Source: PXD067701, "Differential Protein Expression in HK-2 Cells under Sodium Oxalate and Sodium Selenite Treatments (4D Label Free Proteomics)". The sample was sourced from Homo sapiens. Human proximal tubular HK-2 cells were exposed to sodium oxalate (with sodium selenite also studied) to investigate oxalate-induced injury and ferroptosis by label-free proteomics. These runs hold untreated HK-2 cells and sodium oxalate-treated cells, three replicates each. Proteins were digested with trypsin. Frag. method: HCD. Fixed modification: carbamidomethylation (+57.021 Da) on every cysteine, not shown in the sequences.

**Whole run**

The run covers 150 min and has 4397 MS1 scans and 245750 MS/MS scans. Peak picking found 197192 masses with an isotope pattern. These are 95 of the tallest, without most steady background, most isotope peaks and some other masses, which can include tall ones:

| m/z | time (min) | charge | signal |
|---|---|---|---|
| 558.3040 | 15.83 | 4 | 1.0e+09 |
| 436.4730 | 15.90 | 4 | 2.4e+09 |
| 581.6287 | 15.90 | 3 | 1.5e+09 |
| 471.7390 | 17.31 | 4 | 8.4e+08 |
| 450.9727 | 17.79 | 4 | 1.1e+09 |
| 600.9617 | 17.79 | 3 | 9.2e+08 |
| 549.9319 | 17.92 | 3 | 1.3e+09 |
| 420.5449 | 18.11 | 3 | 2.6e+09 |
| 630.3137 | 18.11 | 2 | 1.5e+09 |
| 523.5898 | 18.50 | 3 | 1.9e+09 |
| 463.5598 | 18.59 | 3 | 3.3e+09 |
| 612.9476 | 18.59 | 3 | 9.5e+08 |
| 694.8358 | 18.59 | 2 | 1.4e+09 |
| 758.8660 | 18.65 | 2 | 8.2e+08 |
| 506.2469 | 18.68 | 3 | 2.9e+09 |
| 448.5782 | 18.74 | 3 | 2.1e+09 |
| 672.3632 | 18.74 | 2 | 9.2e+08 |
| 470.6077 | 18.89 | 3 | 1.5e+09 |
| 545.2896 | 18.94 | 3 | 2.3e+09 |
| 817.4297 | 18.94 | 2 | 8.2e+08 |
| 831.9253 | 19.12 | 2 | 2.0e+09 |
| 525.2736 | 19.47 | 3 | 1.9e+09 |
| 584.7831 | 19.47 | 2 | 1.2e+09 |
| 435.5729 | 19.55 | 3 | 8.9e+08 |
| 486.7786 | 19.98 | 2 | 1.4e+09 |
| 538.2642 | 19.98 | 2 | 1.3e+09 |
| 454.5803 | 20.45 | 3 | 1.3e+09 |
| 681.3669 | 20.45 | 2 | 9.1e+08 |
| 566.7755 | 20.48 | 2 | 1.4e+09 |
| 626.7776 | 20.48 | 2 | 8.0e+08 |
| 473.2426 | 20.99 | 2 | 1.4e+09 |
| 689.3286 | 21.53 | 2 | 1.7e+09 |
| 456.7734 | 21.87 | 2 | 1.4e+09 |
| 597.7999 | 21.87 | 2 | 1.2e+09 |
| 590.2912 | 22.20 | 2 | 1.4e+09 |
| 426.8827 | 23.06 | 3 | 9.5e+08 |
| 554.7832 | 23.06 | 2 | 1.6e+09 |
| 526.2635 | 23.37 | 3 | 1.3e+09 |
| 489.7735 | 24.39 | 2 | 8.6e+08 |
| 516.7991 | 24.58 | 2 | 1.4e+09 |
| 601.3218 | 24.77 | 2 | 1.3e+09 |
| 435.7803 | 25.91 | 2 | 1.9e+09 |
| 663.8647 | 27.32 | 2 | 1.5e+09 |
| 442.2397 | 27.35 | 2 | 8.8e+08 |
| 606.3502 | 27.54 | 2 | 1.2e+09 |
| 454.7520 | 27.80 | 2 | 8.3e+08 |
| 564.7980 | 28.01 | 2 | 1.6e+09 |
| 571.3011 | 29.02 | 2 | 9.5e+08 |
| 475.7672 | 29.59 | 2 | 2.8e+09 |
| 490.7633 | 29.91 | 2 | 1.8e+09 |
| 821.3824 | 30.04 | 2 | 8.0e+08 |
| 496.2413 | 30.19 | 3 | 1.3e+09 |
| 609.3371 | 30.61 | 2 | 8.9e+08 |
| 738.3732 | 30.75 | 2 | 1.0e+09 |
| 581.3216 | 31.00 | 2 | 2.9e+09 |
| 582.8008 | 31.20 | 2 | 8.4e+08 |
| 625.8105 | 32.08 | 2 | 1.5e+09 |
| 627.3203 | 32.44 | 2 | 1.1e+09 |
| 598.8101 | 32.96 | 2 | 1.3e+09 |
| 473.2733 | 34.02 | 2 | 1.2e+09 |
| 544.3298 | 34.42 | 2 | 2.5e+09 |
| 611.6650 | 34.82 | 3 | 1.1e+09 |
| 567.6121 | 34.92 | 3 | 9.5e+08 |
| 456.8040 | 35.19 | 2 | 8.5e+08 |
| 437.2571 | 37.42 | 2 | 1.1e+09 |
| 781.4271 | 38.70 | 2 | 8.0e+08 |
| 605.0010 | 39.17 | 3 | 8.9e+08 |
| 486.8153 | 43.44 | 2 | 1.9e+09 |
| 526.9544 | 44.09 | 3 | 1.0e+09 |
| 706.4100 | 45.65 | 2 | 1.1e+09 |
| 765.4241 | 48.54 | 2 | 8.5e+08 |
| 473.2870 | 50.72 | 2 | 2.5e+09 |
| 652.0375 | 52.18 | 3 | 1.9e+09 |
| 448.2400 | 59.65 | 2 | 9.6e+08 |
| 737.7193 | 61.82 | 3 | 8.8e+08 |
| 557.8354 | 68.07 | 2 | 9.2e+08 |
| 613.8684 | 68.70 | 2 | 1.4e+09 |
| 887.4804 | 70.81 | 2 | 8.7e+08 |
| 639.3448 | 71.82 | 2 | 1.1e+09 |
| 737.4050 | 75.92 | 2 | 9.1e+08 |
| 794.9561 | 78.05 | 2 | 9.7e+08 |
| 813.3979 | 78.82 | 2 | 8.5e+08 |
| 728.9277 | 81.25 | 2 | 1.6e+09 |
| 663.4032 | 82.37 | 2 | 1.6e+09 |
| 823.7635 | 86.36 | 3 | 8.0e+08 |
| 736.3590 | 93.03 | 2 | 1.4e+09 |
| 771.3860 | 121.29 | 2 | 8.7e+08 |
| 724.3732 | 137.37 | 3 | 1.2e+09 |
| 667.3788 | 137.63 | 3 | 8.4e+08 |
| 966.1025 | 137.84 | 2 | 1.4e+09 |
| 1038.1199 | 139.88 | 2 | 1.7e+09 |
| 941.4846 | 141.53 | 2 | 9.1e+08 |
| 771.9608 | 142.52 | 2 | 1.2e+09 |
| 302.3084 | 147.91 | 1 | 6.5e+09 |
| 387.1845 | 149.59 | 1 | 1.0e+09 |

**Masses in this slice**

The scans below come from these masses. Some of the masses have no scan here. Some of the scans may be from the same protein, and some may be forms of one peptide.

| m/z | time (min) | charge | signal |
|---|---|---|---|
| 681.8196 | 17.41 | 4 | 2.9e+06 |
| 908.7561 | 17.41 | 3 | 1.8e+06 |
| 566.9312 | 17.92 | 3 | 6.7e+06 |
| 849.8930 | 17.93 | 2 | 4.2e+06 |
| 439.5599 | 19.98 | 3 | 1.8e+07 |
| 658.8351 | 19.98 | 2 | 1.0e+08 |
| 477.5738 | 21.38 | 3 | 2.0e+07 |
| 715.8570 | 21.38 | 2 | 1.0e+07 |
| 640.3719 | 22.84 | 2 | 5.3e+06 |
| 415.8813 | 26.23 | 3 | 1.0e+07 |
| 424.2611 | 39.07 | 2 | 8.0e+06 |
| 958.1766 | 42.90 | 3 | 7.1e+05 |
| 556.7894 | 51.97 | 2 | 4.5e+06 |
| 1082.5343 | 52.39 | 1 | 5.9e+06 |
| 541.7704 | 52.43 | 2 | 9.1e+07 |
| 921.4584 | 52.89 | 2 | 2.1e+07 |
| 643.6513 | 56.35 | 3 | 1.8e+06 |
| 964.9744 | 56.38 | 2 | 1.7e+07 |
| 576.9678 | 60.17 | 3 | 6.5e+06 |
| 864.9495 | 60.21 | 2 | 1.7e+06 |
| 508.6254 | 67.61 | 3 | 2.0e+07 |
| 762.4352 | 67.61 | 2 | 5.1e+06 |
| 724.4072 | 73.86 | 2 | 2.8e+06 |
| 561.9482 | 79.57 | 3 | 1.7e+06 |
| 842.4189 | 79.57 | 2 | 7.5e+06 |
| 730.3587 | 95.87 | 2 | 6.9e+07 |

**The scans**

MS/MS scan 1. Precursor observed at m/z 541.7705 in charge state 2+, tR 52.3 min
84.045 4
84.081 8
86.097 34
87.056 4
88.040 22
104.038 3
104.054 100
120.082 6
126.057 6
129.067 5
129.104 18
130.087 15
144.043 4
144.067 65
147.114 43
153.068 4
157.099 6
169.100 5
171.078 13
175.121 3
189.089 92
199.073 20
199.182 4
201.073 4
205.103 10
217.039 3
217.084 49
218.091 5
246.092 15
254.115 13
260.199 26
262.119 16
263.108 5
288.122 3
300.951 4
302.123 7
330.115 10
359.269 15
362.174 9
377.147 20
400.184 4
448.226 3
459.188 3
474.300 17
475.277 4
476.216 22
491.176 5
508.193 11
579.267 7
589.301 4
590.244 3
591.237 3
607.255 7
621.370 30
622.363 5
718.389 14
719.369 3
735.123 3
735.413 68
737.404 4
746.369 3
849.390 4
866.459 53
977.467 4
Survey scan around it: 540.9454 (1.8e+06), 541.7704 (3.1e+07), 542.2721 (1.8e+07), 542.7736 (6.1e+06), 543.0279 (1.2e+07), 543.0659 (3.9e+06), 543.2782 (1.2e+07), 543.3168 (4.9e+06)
Ion assignments: y(1) (147.114); y(2) (260.199); y(3) (359.269); y(4) (474.300); y(5) (621.370); y(6) (735.413); y(7) (866.459); b(2) (217.084); y(1)-H2O (129.104); y(1)-NH3 (130.087); y(6)-NH3 (718.389); b(2)-H2O (199.073); b(3)-H2O (330.115); b(5)-H2O (591.237); a(1) (88.040); a(2) (189.089); internal-MN (246.092); internal-FD (263.108); internal-FDV (362.174); internal-NFD (377.147); internal-NFDV (476.216); internal-MNFD (508.193); imm K-NH3 (84.081); imm L/I (86.097); imm N (87.056); imm M (104.054); imm F (120.082)
Assignment: DTMNFDVIK
Estimated confidence: confident, 99%
Source protein: Polyadenylate-binding protein 1 (PABPC1, P11940) (or a close relative)

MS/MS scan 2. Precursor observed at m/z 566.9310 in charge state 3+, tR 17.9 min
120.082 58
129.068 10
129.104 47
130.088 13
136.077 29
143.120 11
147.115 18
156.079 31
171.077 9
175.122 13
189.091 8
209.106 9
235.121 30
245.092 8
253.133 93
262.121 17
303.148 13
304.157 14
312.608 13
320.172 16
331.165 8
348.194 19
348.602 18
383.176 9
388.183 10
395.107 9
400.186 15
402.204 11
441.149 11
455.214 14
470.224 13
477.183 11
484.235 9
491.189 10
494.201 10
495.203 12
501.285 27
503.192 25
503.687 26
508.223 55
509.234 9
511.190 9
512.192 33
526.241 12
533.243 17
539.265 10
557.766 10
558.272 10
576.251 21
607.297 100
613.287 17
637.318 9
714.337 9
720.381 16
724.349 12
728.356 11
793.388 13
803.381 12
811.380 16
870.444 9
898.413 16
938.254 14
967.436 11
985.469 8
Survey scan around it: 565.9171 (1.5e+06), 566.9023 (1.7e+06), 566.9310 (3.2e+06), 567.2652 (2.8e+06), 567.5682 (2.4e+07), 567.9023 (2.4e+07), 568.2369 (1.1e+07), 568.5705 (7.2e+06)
Ion assignments: y(1) (156.079); y(2) (253.133); y(4) (455.214); y(5) (526.241); y(6) (613.287); y(7) (714.337); b(2) (320.172); b(5) (637.318); b(6) (724.349); b(7) (811.380); b(8) (898.413); b(9) (985.469); y(2)-H2O (235.121); b(2)-NH3 (303.148); b(7)-H2O (793.388); b(9)-H2O (967.436); internal-TSAA (331.165); imm Y (136.077)
Assignment: YRPGYSSSSTSAAMPH
Estimated confidence: confident, 99%
Source protein: Palmitoyltransferase ZDHHC5 (ZDHHC5, Q9C0B5)

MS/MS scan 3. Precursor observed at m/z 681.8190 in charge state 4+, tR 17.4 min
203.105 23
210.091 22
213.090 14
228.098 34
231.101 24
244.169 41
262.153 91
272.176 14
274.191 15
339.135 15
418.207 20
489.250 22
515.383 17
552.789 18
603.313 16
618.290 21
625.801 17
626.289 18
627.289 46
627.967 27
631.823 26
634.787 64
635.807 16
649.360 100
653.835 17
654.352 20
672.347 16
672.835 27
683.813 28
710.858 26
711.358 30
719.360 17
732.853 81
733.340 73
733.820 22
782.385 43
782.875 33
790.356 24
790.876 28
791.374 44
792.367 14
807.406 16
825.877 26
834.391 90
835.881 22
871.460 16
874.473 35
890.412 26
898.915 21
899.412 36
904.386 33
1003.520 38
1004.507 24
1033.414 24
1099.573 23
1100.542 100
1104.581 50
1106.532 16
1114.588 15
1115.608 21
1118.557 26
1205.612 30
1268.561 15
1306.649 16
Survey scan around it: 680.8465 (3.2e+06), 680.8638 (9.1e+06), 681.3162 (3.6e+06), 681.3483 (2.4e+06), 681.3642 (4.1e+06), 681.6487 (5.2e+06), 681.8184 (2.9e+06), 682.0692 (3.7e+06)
Ion assignments: y(4) (418.207); y(5) (489.250); y(6) (618.290); y(8) (790.356); y(9) (904.386); y(10) (1033.414); b(11) (1268.561); b(11)++ (634.787); b(13)++ (732.853); b(14)++ (782.385)
Assignment: DREENAVHSTEPVVQENGDEAGEGR
Estimated confidence: probable, 90%
Source protein: Vigilin (HDLBP, Q00341)

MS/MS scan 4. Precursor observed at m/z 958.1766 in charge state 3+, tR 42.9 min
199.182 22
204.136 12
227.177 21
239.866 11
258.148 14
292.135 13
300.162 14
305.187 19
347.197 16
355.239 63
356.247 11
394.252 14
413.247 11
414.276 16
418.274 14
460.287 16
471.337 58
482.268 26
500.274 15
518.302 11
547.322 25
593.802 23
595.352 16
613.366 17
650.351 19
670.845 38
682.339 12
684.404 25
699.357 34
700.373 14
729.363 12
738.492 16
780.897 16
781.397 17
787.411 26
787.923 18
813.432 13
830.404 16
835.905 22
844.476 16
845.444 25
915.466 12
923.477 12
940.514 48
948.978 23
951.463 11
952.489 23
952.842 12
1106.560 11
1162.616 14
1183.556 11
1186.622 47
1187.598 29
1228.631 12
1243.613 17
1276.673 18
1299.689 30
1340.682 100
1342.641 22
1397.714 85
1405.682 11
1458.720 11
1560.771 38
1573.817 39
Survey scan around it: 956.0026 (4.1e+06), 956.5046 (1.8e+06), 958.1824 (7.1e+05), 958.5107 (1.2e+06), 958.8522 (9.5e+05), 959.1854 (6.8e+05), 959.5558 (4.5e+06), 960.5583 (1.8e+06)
Ion assignments: y(2) (204.136); y(3) (305.187); y(4) (418.274); y(11) (1162.616); y(12) (1276.673); y(15) (1573.817); y(15)++ (787.411); b(6) (729.363); b(7) (830.404); b(10) (1186.622); b(10)++ (593.802); b(11) (1299.689); b(11)++ (650.351); y(14)-H2O (1458.720); y(23)-H2O++ (1228.631); prec-NH3+++ (952.489)
Assignment: IREESNTKIDLPAENSNSETIIITGK
Estimated confidence: probable, 90%
Source protein: Vigilin (HDLBP, Q00341)
Another precursor seems to contribute: IIQYGPGPDETLEQVQK (2+), giving b(2) (227.177); b(3) (355.239); b(4) (518.302); y(12) (1340.682); y(14) (1560.771)

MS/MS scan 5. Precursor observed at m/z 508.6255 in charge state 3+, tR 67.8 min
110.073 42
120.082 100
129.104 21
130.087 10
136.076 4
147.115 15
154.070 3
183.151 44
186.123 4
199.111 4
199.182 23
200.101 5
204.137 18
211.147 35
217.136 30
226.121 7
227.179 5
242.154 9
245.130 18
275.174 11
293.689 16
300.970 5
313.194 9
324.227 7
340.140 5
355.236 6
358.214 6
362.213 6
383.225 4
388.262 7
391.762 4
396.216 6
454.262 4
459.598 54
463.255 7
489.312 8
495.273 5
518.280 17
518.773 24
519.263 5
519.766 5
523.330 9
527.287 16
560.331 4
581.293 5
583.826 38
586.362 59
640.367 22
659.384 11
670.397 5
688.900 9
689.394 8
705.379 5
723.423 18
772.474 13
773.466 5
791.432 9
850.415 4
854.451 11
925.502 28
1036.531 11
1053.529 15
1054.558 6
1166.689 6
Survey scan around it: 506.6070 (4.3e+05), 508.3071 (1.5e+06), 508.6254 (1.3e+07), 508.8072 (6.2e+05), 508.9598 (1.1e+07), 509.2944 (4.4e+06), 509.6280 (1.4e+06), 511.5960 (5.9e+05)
Ion assignments: y(1) (147.115); y(2) (204.137); y(3) (275.174); y(4) (388.262); y(5) (489.312); y(6) (586.362); y(6)++ (293.689); y(7) (723.423); y(7)++ (362.213); y(8) (854.451); y(9) (925.502); y(9)++ (463.255); y(10)++ (527.287); y(11)++ (583.826); y(12)++ (640.367); y(13)++ (688.900); y(13)+++ (459.598); b(2) (245.130); b(3) (358.214); b(6) (670.397); b(9)++ (518.280); y(1)-H2O (129.104); y(1)-NH3 (130.087); y(4)-NH3++ (186.123); y(10)-NH3 (1036.531); y(10)-NH3++ (518.773); a(2) (217.136); internal-PL-CO (183.151); internal-PT (199.111); internal-LI-CO (199.182); internal-PL (211.147); internal-LI (227.179); internal-IQ (242.154); internal-LIQ (355.236); internal-PLIQA (523.330); imm H (110.073); imm F (120.082)
Assignment: FPLIQAMHPTLAGK
Estimated confidence: confident, 99%
Source protein: Polyadenylate-binding protein 1 (PABPC1, P11940) (or a close relative)

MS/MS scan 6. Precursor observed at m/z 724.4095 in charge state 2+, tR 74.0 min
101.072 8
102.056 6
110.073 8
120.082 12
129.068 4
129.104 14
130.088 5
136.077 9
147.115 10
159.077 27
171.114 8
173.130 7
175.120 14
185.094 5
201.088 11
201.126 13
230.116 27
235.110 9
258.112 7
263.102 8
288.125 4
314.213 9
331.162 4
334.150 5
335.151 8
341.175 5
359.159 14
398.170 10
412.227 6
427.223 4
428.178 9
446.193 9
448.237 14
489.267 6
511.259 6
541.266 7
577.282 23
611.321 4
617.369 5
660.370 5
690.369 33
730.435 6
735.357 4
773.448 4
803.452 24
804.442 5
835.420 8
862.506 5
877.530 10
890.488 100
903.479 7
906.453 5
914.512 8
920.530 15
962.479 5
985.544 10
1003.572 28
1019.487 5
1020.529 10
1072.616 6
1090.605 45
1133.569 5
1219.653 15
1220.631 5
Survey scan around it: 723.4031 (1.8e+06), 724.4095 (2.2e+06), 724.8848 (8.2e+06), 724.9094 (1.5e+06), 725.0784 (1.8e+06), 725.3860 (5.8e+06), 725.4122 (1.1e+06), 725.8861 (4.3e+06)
Ion assignments: y(1) (147.115); y(4) (489.267); y(5) (660.370); y(6) (773.448); y(7) (920.530); y(1)-H2O (129.104); y(1)-NH3 (130.088); y(7)-NH3 (903.479); b(5)-NH3 (398.170); b(6)-NH3 (511.259); imm F (120.082)
Assignment: SGVGNIFIK[Carbamyl]NLDK
Estimated confidence: possible, 40%
Source protein: Polyadenylate-binding protein 1 (PABPC1, P11940) (or a close relative), if the peptide is right

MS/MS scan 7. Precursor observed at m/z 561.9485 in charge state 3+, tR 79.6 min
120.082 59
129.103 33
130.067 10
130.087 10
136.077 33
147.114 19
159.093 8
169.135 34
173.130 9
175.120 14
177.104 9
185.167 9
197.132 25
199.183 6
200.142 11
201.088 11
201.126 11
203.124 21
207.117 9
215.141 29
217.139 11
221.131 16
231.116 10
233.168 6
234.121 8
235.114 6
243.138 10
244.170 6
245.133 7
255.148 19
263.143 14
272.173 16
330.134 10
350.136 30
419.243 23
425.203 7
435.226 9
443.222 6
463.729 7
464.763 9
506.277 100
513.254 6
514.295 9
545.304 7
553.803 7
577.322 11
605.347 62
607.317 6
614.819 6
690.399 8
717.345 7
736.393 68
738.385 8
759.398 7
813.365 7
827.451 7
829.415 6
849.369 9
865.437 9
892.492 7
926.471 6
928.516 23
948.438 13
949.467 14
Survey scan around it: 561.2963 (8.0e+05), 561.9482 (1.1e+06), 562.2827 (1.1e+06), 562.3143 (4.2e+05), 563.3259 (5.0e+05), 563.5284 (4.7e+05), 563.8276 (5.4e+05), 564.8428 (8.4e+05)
Ion assignments: y(1) (175.120); y(2) (272.173); y(3) (419.243); y(4) (506.277); y(5) (605.347); y(6) (736.393); b(2) (243.138); b(4) (443.222); b(8) (849.369); b(9) (948.438); y(2)-NH3 (255.148); y(4)-NH3++ (245.133); b(4)-H2O (425.203); a(2) (215.141); internal-AE (201.088); internal-VM-CO (203.124); internal-VM (231.116); internal-AEE (330.134); internal-EYG (350.136); imm F (120.082); imm Y (136.077)
Assignment: EIAEEYGGVMVSFPR
Estimated confidence: confident, 99%
Source protein: Vigilin (HDLBP, Q00341)

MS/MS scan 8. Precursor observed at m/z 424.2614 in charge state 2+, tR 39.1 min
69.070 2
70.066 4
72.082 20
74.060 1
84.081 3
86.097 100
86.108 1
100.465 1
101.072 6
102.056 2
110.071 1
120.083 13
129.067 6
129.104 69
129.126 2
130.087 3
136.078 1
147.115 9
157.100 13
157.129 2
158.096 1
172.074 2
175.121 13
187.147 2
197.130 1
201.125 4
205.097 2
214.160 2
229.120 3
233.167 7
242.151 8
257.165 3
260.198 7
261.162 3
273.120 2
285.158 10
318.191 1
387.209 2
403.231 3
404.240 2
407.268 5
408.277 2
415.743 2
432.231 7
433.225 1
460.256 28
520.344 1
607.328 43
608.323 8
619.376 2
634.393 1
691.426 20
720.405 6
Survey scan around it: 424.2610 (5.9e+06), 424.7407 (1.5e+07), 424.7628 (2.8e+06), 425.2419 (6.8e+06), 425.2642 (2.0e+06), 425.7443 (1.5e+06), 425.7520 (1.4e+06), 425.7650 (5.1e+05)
Ion assignments: y(1) (147.115); y(2) (260.198); y(3) (407.268); y(4) (520.344); y(5) (634.393); y(6) (691.426); b(2) (157.100); y(1)-NH3 (130.087); a(2) (129.104); prec-NH3++ (415.743); internal-GN (172.074); internal-IF-CO (233.167); internal-IF (261.162); internal-GNI (285.158); imm V (72.082); imm K-NH3 (84.081); imm L/I (86.097); imm F (120.083)
Assignment: GVGNIFIK
Estimated confidence: confident, 99%
Source protein: Polyadenylate-binding protein 1 (PABPC1, P11940) (or a close relative)

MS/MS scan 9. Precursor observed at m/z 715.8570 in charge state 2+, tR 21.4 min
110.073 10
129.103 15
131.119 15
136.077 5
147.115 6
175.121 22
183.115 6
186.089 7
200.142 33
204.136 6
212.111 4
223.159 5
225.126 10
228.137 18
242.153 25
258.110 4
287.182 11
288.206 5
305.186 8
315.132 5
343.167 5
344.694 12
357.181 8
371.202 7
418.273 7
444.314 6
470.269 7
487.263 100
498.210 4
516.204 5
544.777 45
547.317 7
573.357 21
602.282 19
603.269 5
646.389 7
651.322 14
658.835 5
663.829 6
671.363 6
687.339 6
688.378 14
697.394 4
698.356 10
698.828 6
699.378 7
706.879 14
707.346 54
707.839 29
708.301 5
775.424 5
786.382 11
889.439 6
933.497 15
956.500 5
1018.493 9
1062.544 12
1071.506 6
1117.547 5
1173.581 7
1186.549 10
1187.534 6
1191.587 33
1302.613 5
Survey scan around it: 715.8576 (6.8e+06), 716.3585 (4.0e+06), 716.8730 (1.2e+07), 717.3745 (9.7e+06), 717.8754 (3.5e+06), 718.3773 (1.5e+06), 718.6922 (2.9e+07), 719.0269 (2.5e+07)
Ion assignments: y(1) (175.121); y(2) (288.206); y(3) (444.314); y(4) (573.357); y(5) (688.378); y(8)++ (487.263); y(9)++ (544.777); y(10)++ (602.282); y(11)++ (658.835); b(2) (228.137); b(3) (343.167); y(5)-NH3 (671.363); y(6)-NH3 (786.382); y(8)-NH3 (956.500); y(9)-NH3 (1071.506); y(10)-NH3 (1186.549); a(2) (200.142); prec-NH3++ (707.346)
Assignment: NLDDGIDDERLR
Estimated confidence: confident, 99%
Source protein: Polyadenylate-binding protein 1 (PABPC1, P11940) (or a close relative)

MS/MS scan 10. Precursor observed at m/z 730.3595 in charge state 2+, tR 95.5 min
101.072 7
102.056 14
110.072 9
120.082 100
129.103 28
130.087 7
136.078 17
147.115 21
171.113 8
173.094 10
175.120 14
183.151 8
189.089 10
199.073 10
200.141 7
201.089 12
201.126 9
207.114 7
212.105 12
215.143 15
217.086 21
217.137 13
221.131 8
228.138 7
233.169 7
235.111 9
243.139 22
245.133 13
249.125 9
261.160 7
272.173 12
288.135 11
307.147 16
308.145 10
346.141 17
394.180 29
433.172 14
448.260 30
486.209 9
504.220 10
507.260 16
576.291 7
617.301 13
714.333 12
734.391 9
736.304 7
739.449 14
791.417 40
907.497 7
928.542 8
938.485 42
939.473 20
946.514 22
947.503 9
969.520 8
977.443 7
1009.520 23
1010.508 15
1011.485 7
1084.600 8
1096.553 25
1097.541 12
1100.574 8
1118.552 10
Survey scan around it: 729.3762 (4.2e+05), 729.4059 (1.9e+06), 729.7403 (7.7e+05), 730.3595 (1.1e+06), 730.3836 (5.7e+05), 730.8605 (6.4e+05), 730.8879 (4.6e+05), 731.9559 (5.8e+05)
Ion assignments: y(1) (147.115); y(2) (307.147); y(3) (394.180); y(4) (507.260); y(6) (734.391); y(7) (791.417); y(8) (938.485); y(9) (1009.520); y(10) (1096.553); b(2) (217.086); y(1)-H2O (129.103); y(1)-NH3 (130.087); b(2)-H2O (199.073); b(3)-H2O (346.141); b(4)-H2O (433.172); b(5)-H2O (504.220); a(2) (189.089); internal-NI-CO (200.141); internal-LS (201.126); internal-FS-CO (207.114); internal-TF-CO (221.131); internal-NI (228.138); internal-FS (235.111); internal-TF (249.125); imm F (120.082)
Assignment: DTFSAFGNILSCK
Estimated confidence: confident, 99%
Source protein: Polyadenylate-binding protein 1 (PABPC1, P11940) (or a close relative)

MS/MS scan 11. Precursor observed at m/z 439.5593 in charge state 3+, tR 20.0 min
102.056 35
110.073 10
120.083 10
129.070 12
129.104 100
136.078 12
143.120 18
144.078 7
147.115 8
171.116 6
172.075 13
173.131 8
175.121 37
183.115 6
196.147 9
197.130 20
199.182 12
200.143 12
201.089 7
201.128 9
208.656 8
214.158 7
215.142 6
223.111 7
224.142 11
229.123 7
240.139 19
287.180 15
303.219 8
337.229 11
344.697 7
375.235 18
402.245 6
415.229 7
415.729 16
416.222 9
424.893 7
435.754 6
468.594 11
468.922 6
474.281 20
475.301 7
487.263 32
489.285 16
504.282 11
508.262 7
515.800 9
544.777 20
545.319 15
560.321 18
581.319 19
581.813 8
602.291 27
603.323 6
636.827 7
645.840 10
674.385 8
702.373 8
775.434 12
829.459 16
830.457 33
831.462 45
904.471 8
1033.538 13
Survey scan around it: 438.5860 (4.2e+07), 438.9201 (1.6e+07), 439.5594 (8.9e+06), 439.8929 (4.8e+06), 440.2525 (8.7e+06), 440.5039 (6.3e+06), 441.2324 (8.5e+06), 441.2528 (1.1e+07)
Against scan 9, the neutral mass is about 114.04 Da lighter. Recurring here: that scan's y(1), y(8)++, y(9)++ and y(10)++. Moved by the same mass: that scan's b(3) to 229.123 (b(2) here).
Ion assignments: y(1) (175.121); y(4)++ (287.180); y(5)++ (344.697); y(8)++ (487.263); y(9)++ (544.777); y(10)++ (602.291); b(2) (229.123); a(2) (201.128); imm E (102.056)
Assignment: LDDGIDDERLR
Estimated confidence: confident, 99%
Source protein: Polyadenylate-binding protein 1 (PABPC1, P11940) (or a close relative)

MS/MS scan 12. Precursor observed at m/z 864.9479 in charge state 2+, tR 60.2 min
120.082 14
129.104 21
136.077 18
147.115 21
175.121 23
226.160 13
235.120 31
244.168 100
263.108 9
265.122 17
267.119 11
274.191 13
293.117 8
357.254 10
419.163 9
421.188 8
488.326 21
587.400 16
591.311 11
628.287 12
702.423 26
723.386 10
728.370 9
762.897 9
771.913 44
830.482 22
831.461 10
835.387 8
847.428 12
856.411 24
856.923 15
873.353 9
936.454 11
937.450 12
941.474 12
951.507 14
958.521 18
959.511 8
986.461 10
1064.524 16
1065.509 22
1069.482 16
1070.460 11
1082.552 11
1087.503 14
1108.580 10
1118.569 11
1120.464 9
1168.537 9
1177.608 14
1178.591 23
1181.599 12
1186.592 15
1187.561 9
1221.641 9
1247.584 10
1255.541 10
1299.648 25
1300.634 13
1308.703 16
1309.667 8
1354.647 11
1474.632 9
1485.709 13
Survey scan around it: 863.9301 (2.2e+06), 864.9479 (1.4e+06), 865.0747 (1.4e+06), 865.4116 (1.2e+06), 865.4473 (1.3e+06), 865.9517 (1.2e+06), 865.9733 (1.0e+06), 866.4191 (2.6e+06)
Ion assignments: y(1) (147.115); y(2) (244.168); y(3) (357.254); y(9) (1108.580); y(11) (1308.703); y(12)++ (723.386); y(13)++ (771.913); b(4) (421.188); y(1)-H2O (129.104); y(2)-H2O (226.160); b(11)-H2O++ (628.287); imm Y (136.077)
Assignment: ADPHSLCYDITVIPK
Estimated confidence: confident, 99%
Source protein: UL16-binding protein 2 (ULBP2, Q9BZM5) (or a close relative)

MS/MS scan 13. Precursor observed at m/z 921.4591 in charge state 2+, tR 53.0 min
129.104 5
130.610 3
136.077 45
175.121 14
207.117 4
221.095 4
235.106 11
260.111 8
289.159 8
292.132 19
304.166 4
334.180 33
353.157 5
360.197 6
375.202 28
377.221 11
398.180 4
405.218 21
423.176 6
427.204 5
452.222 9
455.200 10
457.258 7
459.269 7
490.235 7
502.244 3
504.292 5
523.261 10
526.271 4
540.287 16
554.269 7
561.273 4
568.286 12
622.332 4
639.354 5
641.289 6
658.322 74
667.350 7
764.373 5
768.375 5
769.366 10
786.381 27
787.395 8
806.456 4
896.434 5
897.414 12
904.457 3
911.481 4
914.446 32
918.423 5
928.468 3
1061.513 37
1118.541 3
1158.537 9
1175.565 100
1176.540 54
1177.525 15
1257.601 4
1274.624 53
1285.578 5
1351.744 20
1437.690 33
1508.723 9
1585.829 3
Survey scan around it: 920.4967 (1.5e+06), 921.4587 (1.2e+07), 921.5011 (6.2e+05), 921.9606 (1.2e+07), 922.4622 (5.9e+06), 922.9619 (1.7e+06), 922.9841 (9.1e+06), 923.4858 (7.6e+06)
Ion assignments: y(1) (175.121); y(2) (304.166); y(3) (375.202); y(4) (490.235); y(5) (561.273); y(6) (658.322); y(7) (786.381); y(8) (914.446); y(9) (1061.513); y(10) (1175.565); y(11) (1274.624); y(12) (1437.690); y(13) (1508.723); b(3) (334.180); b(4) (405.218); b(5) (568.286); b(6) (667.350); b(8) (928.468); y(6)-NH3 (641.289); y(7)-H2O (768.375); y(7)-NH3 (769.366); y(8)-H2O (896.434); y(8)-NH3 (897.414); y(10)-NH3 (1158.537); y(11)-NH3 (1257.601); b(7)-NH3 (764.373); a(4) (377.221); a(5) (540.287); a(6) (639.354); internal-GY (221.095); internal-GYA (292.132); internal-GYAY (455.200); imm Y (136.077)
Assignment: LGYAYVNFQQPADAER
Estimated confidence: confident, 99%
Source protein: Polyadenylate-binding protein 1 (PABPC1, P11940) (or a close relative)

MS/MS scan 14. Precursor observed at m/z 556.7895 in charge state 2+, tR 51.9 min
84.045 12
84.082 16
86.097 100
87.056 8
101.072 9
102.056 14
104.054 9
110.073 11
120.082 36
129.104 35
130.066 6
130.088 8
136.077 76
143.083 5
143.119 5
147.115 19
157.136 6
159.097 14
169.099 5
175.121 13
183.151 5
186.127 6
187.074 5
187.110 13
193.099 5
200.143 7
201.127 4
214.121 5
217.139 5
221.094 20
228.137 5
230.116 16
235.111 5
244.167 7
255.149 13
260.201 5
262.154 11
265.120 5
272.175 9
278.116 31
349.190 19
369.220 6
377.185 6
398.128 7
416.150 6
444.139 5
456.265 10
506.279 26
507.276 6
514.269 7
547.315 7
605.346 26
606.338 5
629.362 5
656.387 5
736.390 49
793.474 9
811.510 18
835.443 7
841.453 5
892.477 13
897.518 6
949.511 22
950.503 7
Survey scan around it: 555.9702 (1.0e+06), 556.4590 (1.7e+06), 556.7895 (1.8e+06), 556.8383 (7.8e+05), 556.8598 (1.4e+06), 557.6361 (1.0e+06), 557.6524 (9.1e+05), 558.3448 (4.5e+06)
Relative to scan 7, this peptide measures about 571.26 Da lighter. Shared peaks include scan 7's y(1), y(2), y(4), y(5) and y(6). Shifted by that mass: that scan's b(8) to 278.116 (b(3) here), b(9) to 377.185 (b(4) here).
Ion assignments: y(1) (175.121); y(2) (272.175); y(4) (506.279); y(5) (605.346); y(6) (736.390); y(8) (892.477); b(2) (221.094); b(3) (278.116); b(4) (377.185); y(2)-NH3 (255.149); a(2) (193.099); a(4) (349.190); internal-VS-H2O (169.099); internal-VS (187.110); internal-GGV (214.121); internal-SF (235.111); imm M (104.054); imm F (120.082); imm Y (136.077)
Assignment: YGGVMVSFPR
Estimated confidence: confident, 99%
Source protein: Vigilin (HDLBP, Q00341)

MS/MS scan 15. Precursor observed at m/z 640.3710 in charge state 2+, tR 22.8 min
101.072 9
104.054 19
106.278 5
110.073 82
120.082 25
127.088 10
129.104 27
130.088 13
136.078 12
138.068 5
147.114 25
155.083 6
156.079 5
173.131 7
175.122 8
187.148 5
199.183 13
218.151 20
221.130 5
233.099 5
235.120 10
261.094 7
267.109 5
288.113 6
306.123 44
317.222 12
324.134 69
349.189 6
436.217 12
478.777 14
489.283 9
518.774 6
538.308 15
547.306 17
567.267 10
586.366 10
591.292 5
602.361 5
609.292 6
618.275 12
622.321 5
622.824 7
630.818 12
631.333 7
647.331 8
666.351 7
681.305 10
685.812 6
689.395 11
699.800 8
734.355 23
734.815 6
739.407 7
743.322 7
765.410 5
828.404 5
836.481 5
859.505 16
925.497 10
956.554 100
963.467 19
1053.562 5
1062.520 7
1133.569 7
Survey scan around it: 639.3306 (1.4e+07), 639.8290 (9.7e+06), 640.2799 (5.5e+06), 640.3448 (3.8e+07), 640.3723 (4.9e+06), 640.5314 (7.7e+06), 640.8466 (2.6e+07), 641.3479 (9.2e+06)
Ion assignments: y(1) (147.114); y(6) (586.366); y(9) (925.497); y(10) (1053.562); y(1)-H2O (129.104); y(1)-NH3 (130.088); y(10)-NH3++ (518.774); a(2) (199.183); imm Q (101.072); imm M (104.054); imm H (110.073)
Assignment: LIQAMHPTLAGK
Estimated confidence: unlikely, 35%
Source protein: Polyadenylate-binding protein 1 (PABPC1, P11940) (or a close relative), if the peptide is right

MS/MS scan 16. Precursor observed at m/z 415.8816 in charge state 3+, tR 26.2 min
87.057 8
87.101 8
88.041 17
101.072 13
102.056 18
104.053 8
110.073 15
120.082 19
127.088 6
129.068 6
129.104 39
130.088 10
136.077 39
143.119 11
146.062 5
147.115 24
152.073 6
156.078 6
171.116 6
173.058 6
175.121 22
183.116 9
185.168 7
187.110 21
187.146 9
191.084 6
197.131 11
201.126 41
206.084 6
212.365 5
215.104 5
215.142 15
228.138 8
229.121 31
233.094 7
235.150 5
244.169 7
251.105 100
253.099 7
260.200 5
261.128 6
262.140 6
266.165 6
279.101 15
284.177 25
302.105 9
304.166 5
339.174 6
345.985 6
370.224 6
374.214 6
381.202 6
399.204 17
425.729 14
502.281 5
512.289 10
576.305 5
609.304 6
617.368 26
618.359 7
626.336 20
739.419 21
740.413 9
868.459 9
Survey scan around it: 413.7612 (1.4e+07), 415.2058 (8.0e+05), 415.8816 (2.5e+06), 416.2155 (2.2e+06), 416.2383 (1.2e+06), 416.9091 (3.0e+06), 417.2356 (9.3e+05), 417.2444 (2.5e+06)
Ion assignments: y(1) (147.115); y(2) (284.177); y(3) (399.204); y(4) (512.289); y(5) (626.336); y(6) (739.419); y(7) (868.459); b(2) (279.101); y(1)-H2O (129.104); y(1)-NH3 (130.088); y(2)-H2O (266.165); y(5)-NH3 (609.304); y(7)-H2O++ (425.729); a(1) (88.041); a(2) (251.105); internal-VE-CO (201.126); internal-IN (228.138); internal-VE (229.121); internal-DH (253.099); imm N (87.057); imm E (102.056); imm H (110.073); imm Y (136.077)
Assignment: DYVEINIDHK
Estimated confidence: confident, 99%
Source protein: Vigilin (HDLBP, Q00341)

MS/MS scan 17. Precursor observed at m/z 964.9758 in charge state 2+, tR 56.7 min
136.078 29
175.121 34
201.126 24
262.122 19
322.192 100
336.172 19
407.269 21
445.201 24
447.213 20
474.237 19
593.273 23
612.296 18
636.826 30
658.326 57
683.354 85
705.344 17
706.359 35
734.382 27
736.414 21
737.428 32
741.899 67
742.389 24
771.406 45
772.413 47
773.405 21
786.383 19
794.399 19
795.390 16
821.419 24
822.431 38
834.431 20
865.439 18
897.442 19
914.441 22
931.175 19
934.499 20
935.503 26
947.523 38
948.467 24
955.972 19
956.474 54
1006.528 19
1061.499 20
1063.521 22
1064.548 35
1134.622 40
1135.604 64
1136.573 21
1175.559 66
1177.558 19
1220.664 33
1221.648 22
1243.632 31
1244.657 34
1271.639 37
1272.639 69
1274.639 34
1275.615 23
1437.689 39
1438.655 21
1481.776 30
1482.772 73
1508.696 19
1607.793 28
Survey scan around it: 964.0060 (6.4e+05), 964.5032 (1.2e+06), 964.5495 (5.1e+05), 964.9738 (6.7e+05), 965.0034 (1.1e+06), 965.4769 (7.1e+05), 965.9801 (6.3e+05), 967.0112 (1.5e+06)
Relative to scan 13, this peptide measures about 87.03 Da heavier. Shared peaks include that scan's y(1), y(6), y(7), y(8), y(9), y(10), y(11) and y(12).
Ion assignments: y(1) (175.121); y(6) (658.326); y(7) (786.383); y(8) (914.441); y(9) (1061.499); y(10) (1175.559); y(11) (1274.639); y(12) (1437.689); b(2) (201.126); b(5)-H2O (474.237); prec-H2O++ (955.972); imm Y (136.078)
Assignment: SLGYAYVNFQQPADAER
Estimated confidence: confident, 99%
Source protein: Polyadenylate-binding protein 1 (PABPC1, P11940) (or a close relative)

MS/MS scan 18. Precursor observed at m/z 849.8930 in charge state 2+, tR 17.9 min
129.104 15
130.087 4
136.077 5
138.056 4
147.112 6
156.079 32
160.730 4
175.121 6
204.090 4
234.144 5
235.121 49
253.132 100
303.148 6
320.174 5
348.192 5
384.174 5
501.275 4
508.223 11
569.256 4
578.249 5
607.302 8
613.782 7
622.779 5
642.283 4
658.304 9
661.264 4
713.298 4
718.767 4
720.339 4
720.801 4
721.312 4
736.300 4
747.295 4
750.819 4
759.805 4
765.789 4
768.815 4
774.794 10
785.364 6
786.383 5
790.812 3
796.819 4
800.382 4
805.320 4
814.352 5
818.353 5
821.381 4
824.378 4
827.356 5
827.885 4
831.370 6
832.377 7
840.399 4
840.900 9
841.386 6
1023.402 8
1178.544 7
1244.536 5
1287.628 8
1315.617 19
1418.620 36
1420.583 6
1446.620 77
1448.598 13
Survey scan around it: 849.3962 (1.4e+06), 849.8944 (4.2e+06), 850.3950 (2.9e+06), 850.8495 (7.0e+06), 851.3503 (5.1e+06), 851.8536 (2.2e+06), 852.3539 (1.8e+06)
The same neutral mass as scan 2, in a different charge state and at about the same time. Shared peaks include that scan's b(2), y(1) and y(2).
Ion assignments: y(1) (156.079); y(2) (253.132); y(3) (384.174); b(2) (320.174); b(12) (1244.536); b(12)++ (622.779); b(13) (1315.617); b(13)++ (658.304); b(14) (1446.620); y(2)-H2O (235.121); b(2)-NH3 (303.148); b(11)-H2O++ (578.249); b(12)-H2O++ (613.782); prec-NH3++ (841.386); imm Y (136.077)
Assignment: YRPGYSSSSTSAAMPH
Estimated confidence: possible, 55%
Source protein: Palmitoyltransferase ZDHHC5 (ZDHHC5, Q9C0B5), if the peptide is right

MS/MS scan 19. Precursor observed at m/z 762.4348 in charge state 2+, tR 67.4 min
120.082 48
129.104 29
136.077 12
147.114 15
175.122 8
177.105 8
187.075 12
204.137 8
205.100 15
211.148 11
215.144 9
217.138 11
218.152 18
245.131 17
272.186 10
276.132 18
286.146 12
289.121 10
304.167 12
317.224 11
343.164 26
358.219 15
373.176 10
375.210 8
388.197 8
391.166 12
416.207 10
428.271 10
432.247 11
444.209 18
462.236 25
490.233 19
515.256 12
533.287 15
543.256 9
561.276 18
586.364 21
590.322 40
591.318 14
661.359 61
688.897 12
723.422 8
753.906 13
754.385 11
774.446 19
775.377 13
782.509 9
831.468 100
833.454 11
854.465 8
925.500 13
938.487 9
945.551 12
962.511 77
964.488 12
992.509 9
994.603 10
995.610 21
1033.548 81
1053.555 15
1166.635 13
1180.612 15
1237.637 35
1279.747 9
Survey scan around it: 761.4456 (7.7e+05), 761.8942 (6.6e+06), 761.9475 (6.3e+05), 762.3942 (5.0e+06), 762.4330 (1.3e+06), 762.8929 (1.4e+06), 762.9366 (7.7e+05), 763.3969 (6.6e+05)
Same neutral mass as scan 5, at another charge and at about the same time. Shared peaks include that scan's b(3), y(1), y(2), y(6), y(7), y(8), y(9) and y(13)++.
Ion assignments: y(1) (147.114); y(2) (204.137); y(6) (586.364); y(7) (723.422); y(8) (854.465); y(9) (925.500); y(10) (1053.555); y(11) (1166.635); y(12) (1279.747); y(13)++ (688.897); b(2) (245.131); b(3) (358.219); b(8) (938.487); y(1)-H2O (129.104); a(2) (217.138); prec-NH3++ (753.906); imm F (120.082)
Assignment: FPLIQAMHPTLAGK
Estimated confidence: confident, 99%
Source protein: Polyadenylate-binding protein 1 (PABPC1, P11940) (or a close relative)

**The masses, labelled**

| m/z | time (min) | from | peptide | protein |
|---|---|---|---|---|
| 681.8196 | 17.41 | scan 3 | DREENAVHSTEPVVQENGDEAGEGR | HDLBP |
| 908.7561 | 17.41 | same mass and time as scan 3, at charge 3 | DREENAVHSTEPVVQENGDEAGEGR | HDLBP |
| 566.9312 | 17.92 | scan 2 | YRPGYSSSSTSAAMPH | ZDHHC5 |
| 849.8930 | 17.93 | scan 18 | YRPGYSSSSTSAAMPH (uncertain) | ZDHHC5, if the peptide is right |
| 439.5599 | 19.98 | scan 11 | LDDGIDDERLR | PABPC1 (or a close relative) |
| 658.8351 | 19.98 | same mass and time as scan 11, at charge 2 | LDDGIDDERLR | PABPC1 (or a close relative) |
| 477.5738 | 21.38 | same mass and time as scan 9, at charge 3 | NLDDGIDDERLR | PABPC1 (or a close relative) |
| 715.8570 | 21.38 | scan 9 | NLDDGIDDERLR | PABPC1 (or a close relative) |
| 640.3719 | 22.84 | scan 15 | LIQAMHPTLAGK (only a guess) | PABPC1 (or a close relative), if the peptide is right |
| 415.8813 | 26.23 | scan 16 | DYVEINIDHK | HDLBP |
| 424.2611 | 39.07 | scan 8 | GVGNIFIK | PABPC1 (or a close relative) |
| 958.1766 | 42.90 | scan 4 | IREESNTKIDLPAENSNSETIIITGK | HDLBP |
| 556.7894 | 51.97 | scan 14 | YGGVMVSFPR | HDLBP |
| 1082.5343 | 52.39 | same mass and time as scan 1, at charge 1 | DTMNFDVIK | PABPC1 (or a close relative) |
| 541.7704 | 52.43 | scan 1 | DTMNFDVIK | PABPC1 (or a close relative) |
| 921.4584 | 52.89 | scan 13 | LGYAYVNFQQPADAER | PABPC1 (or a close relative) |
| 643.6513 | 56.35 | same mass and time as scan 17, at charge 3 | SLGYAYVNFQQPADAER | PABPC1 (or a close relative) |
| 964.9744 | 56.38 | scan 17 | SLGYAYVNFQQPADAER | PABPC1 (or a close relative) |
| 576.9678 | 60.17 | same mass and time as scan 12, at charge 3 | ADPHSLCYDITVIPK | ULBP2 (or a close relative) |
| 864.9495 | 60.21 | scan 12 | ADPHSLCYDITVIPK | ULBP2 (or a close relative) |
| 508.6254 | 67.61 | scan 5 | FPLIQAMHPTLAGK | PABPC1 (or a close relative) |
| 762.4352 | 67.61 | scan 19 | FPLIQAMHPTLAGK | PABPC1 (or a close relative) |
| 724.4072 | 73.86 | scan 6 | SGVGNIFIK[Carbamyl]NLDK (only a guess) | PABPC1 (or a close relative), if the peptide is right |
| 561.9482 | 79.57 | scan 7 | EIAEEYGGVMVSFPR | HDLBP |
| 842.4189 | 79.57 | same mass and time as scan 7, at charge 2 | EIAEEYGGVMVSFPR | HDLBP |
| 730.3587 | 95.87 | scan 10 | DTFSAFGNILSCK | PABPC1 (or a close relative) |

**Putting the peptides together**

- Scans 1, 5, 8, 9, 10, 11, 13, 17 and 19: 8 peptides of Polyadenylate-binding protein 1 (PABPC1, P11940). These scans cover residues 51-67, 70-78, 97-104, 117-129, 300-311 and 567-580 of its 636 residues. Each could also come from a close relative. Scans 6 and 15 may belong here too.
- Scans 3, 4, 7, 14 and 16: 5 peptides of Vigilin (HDLBP, Q00341). These scans cover residues 436-445, 607-632, 825-839 and 911-935 of its 1268 residues.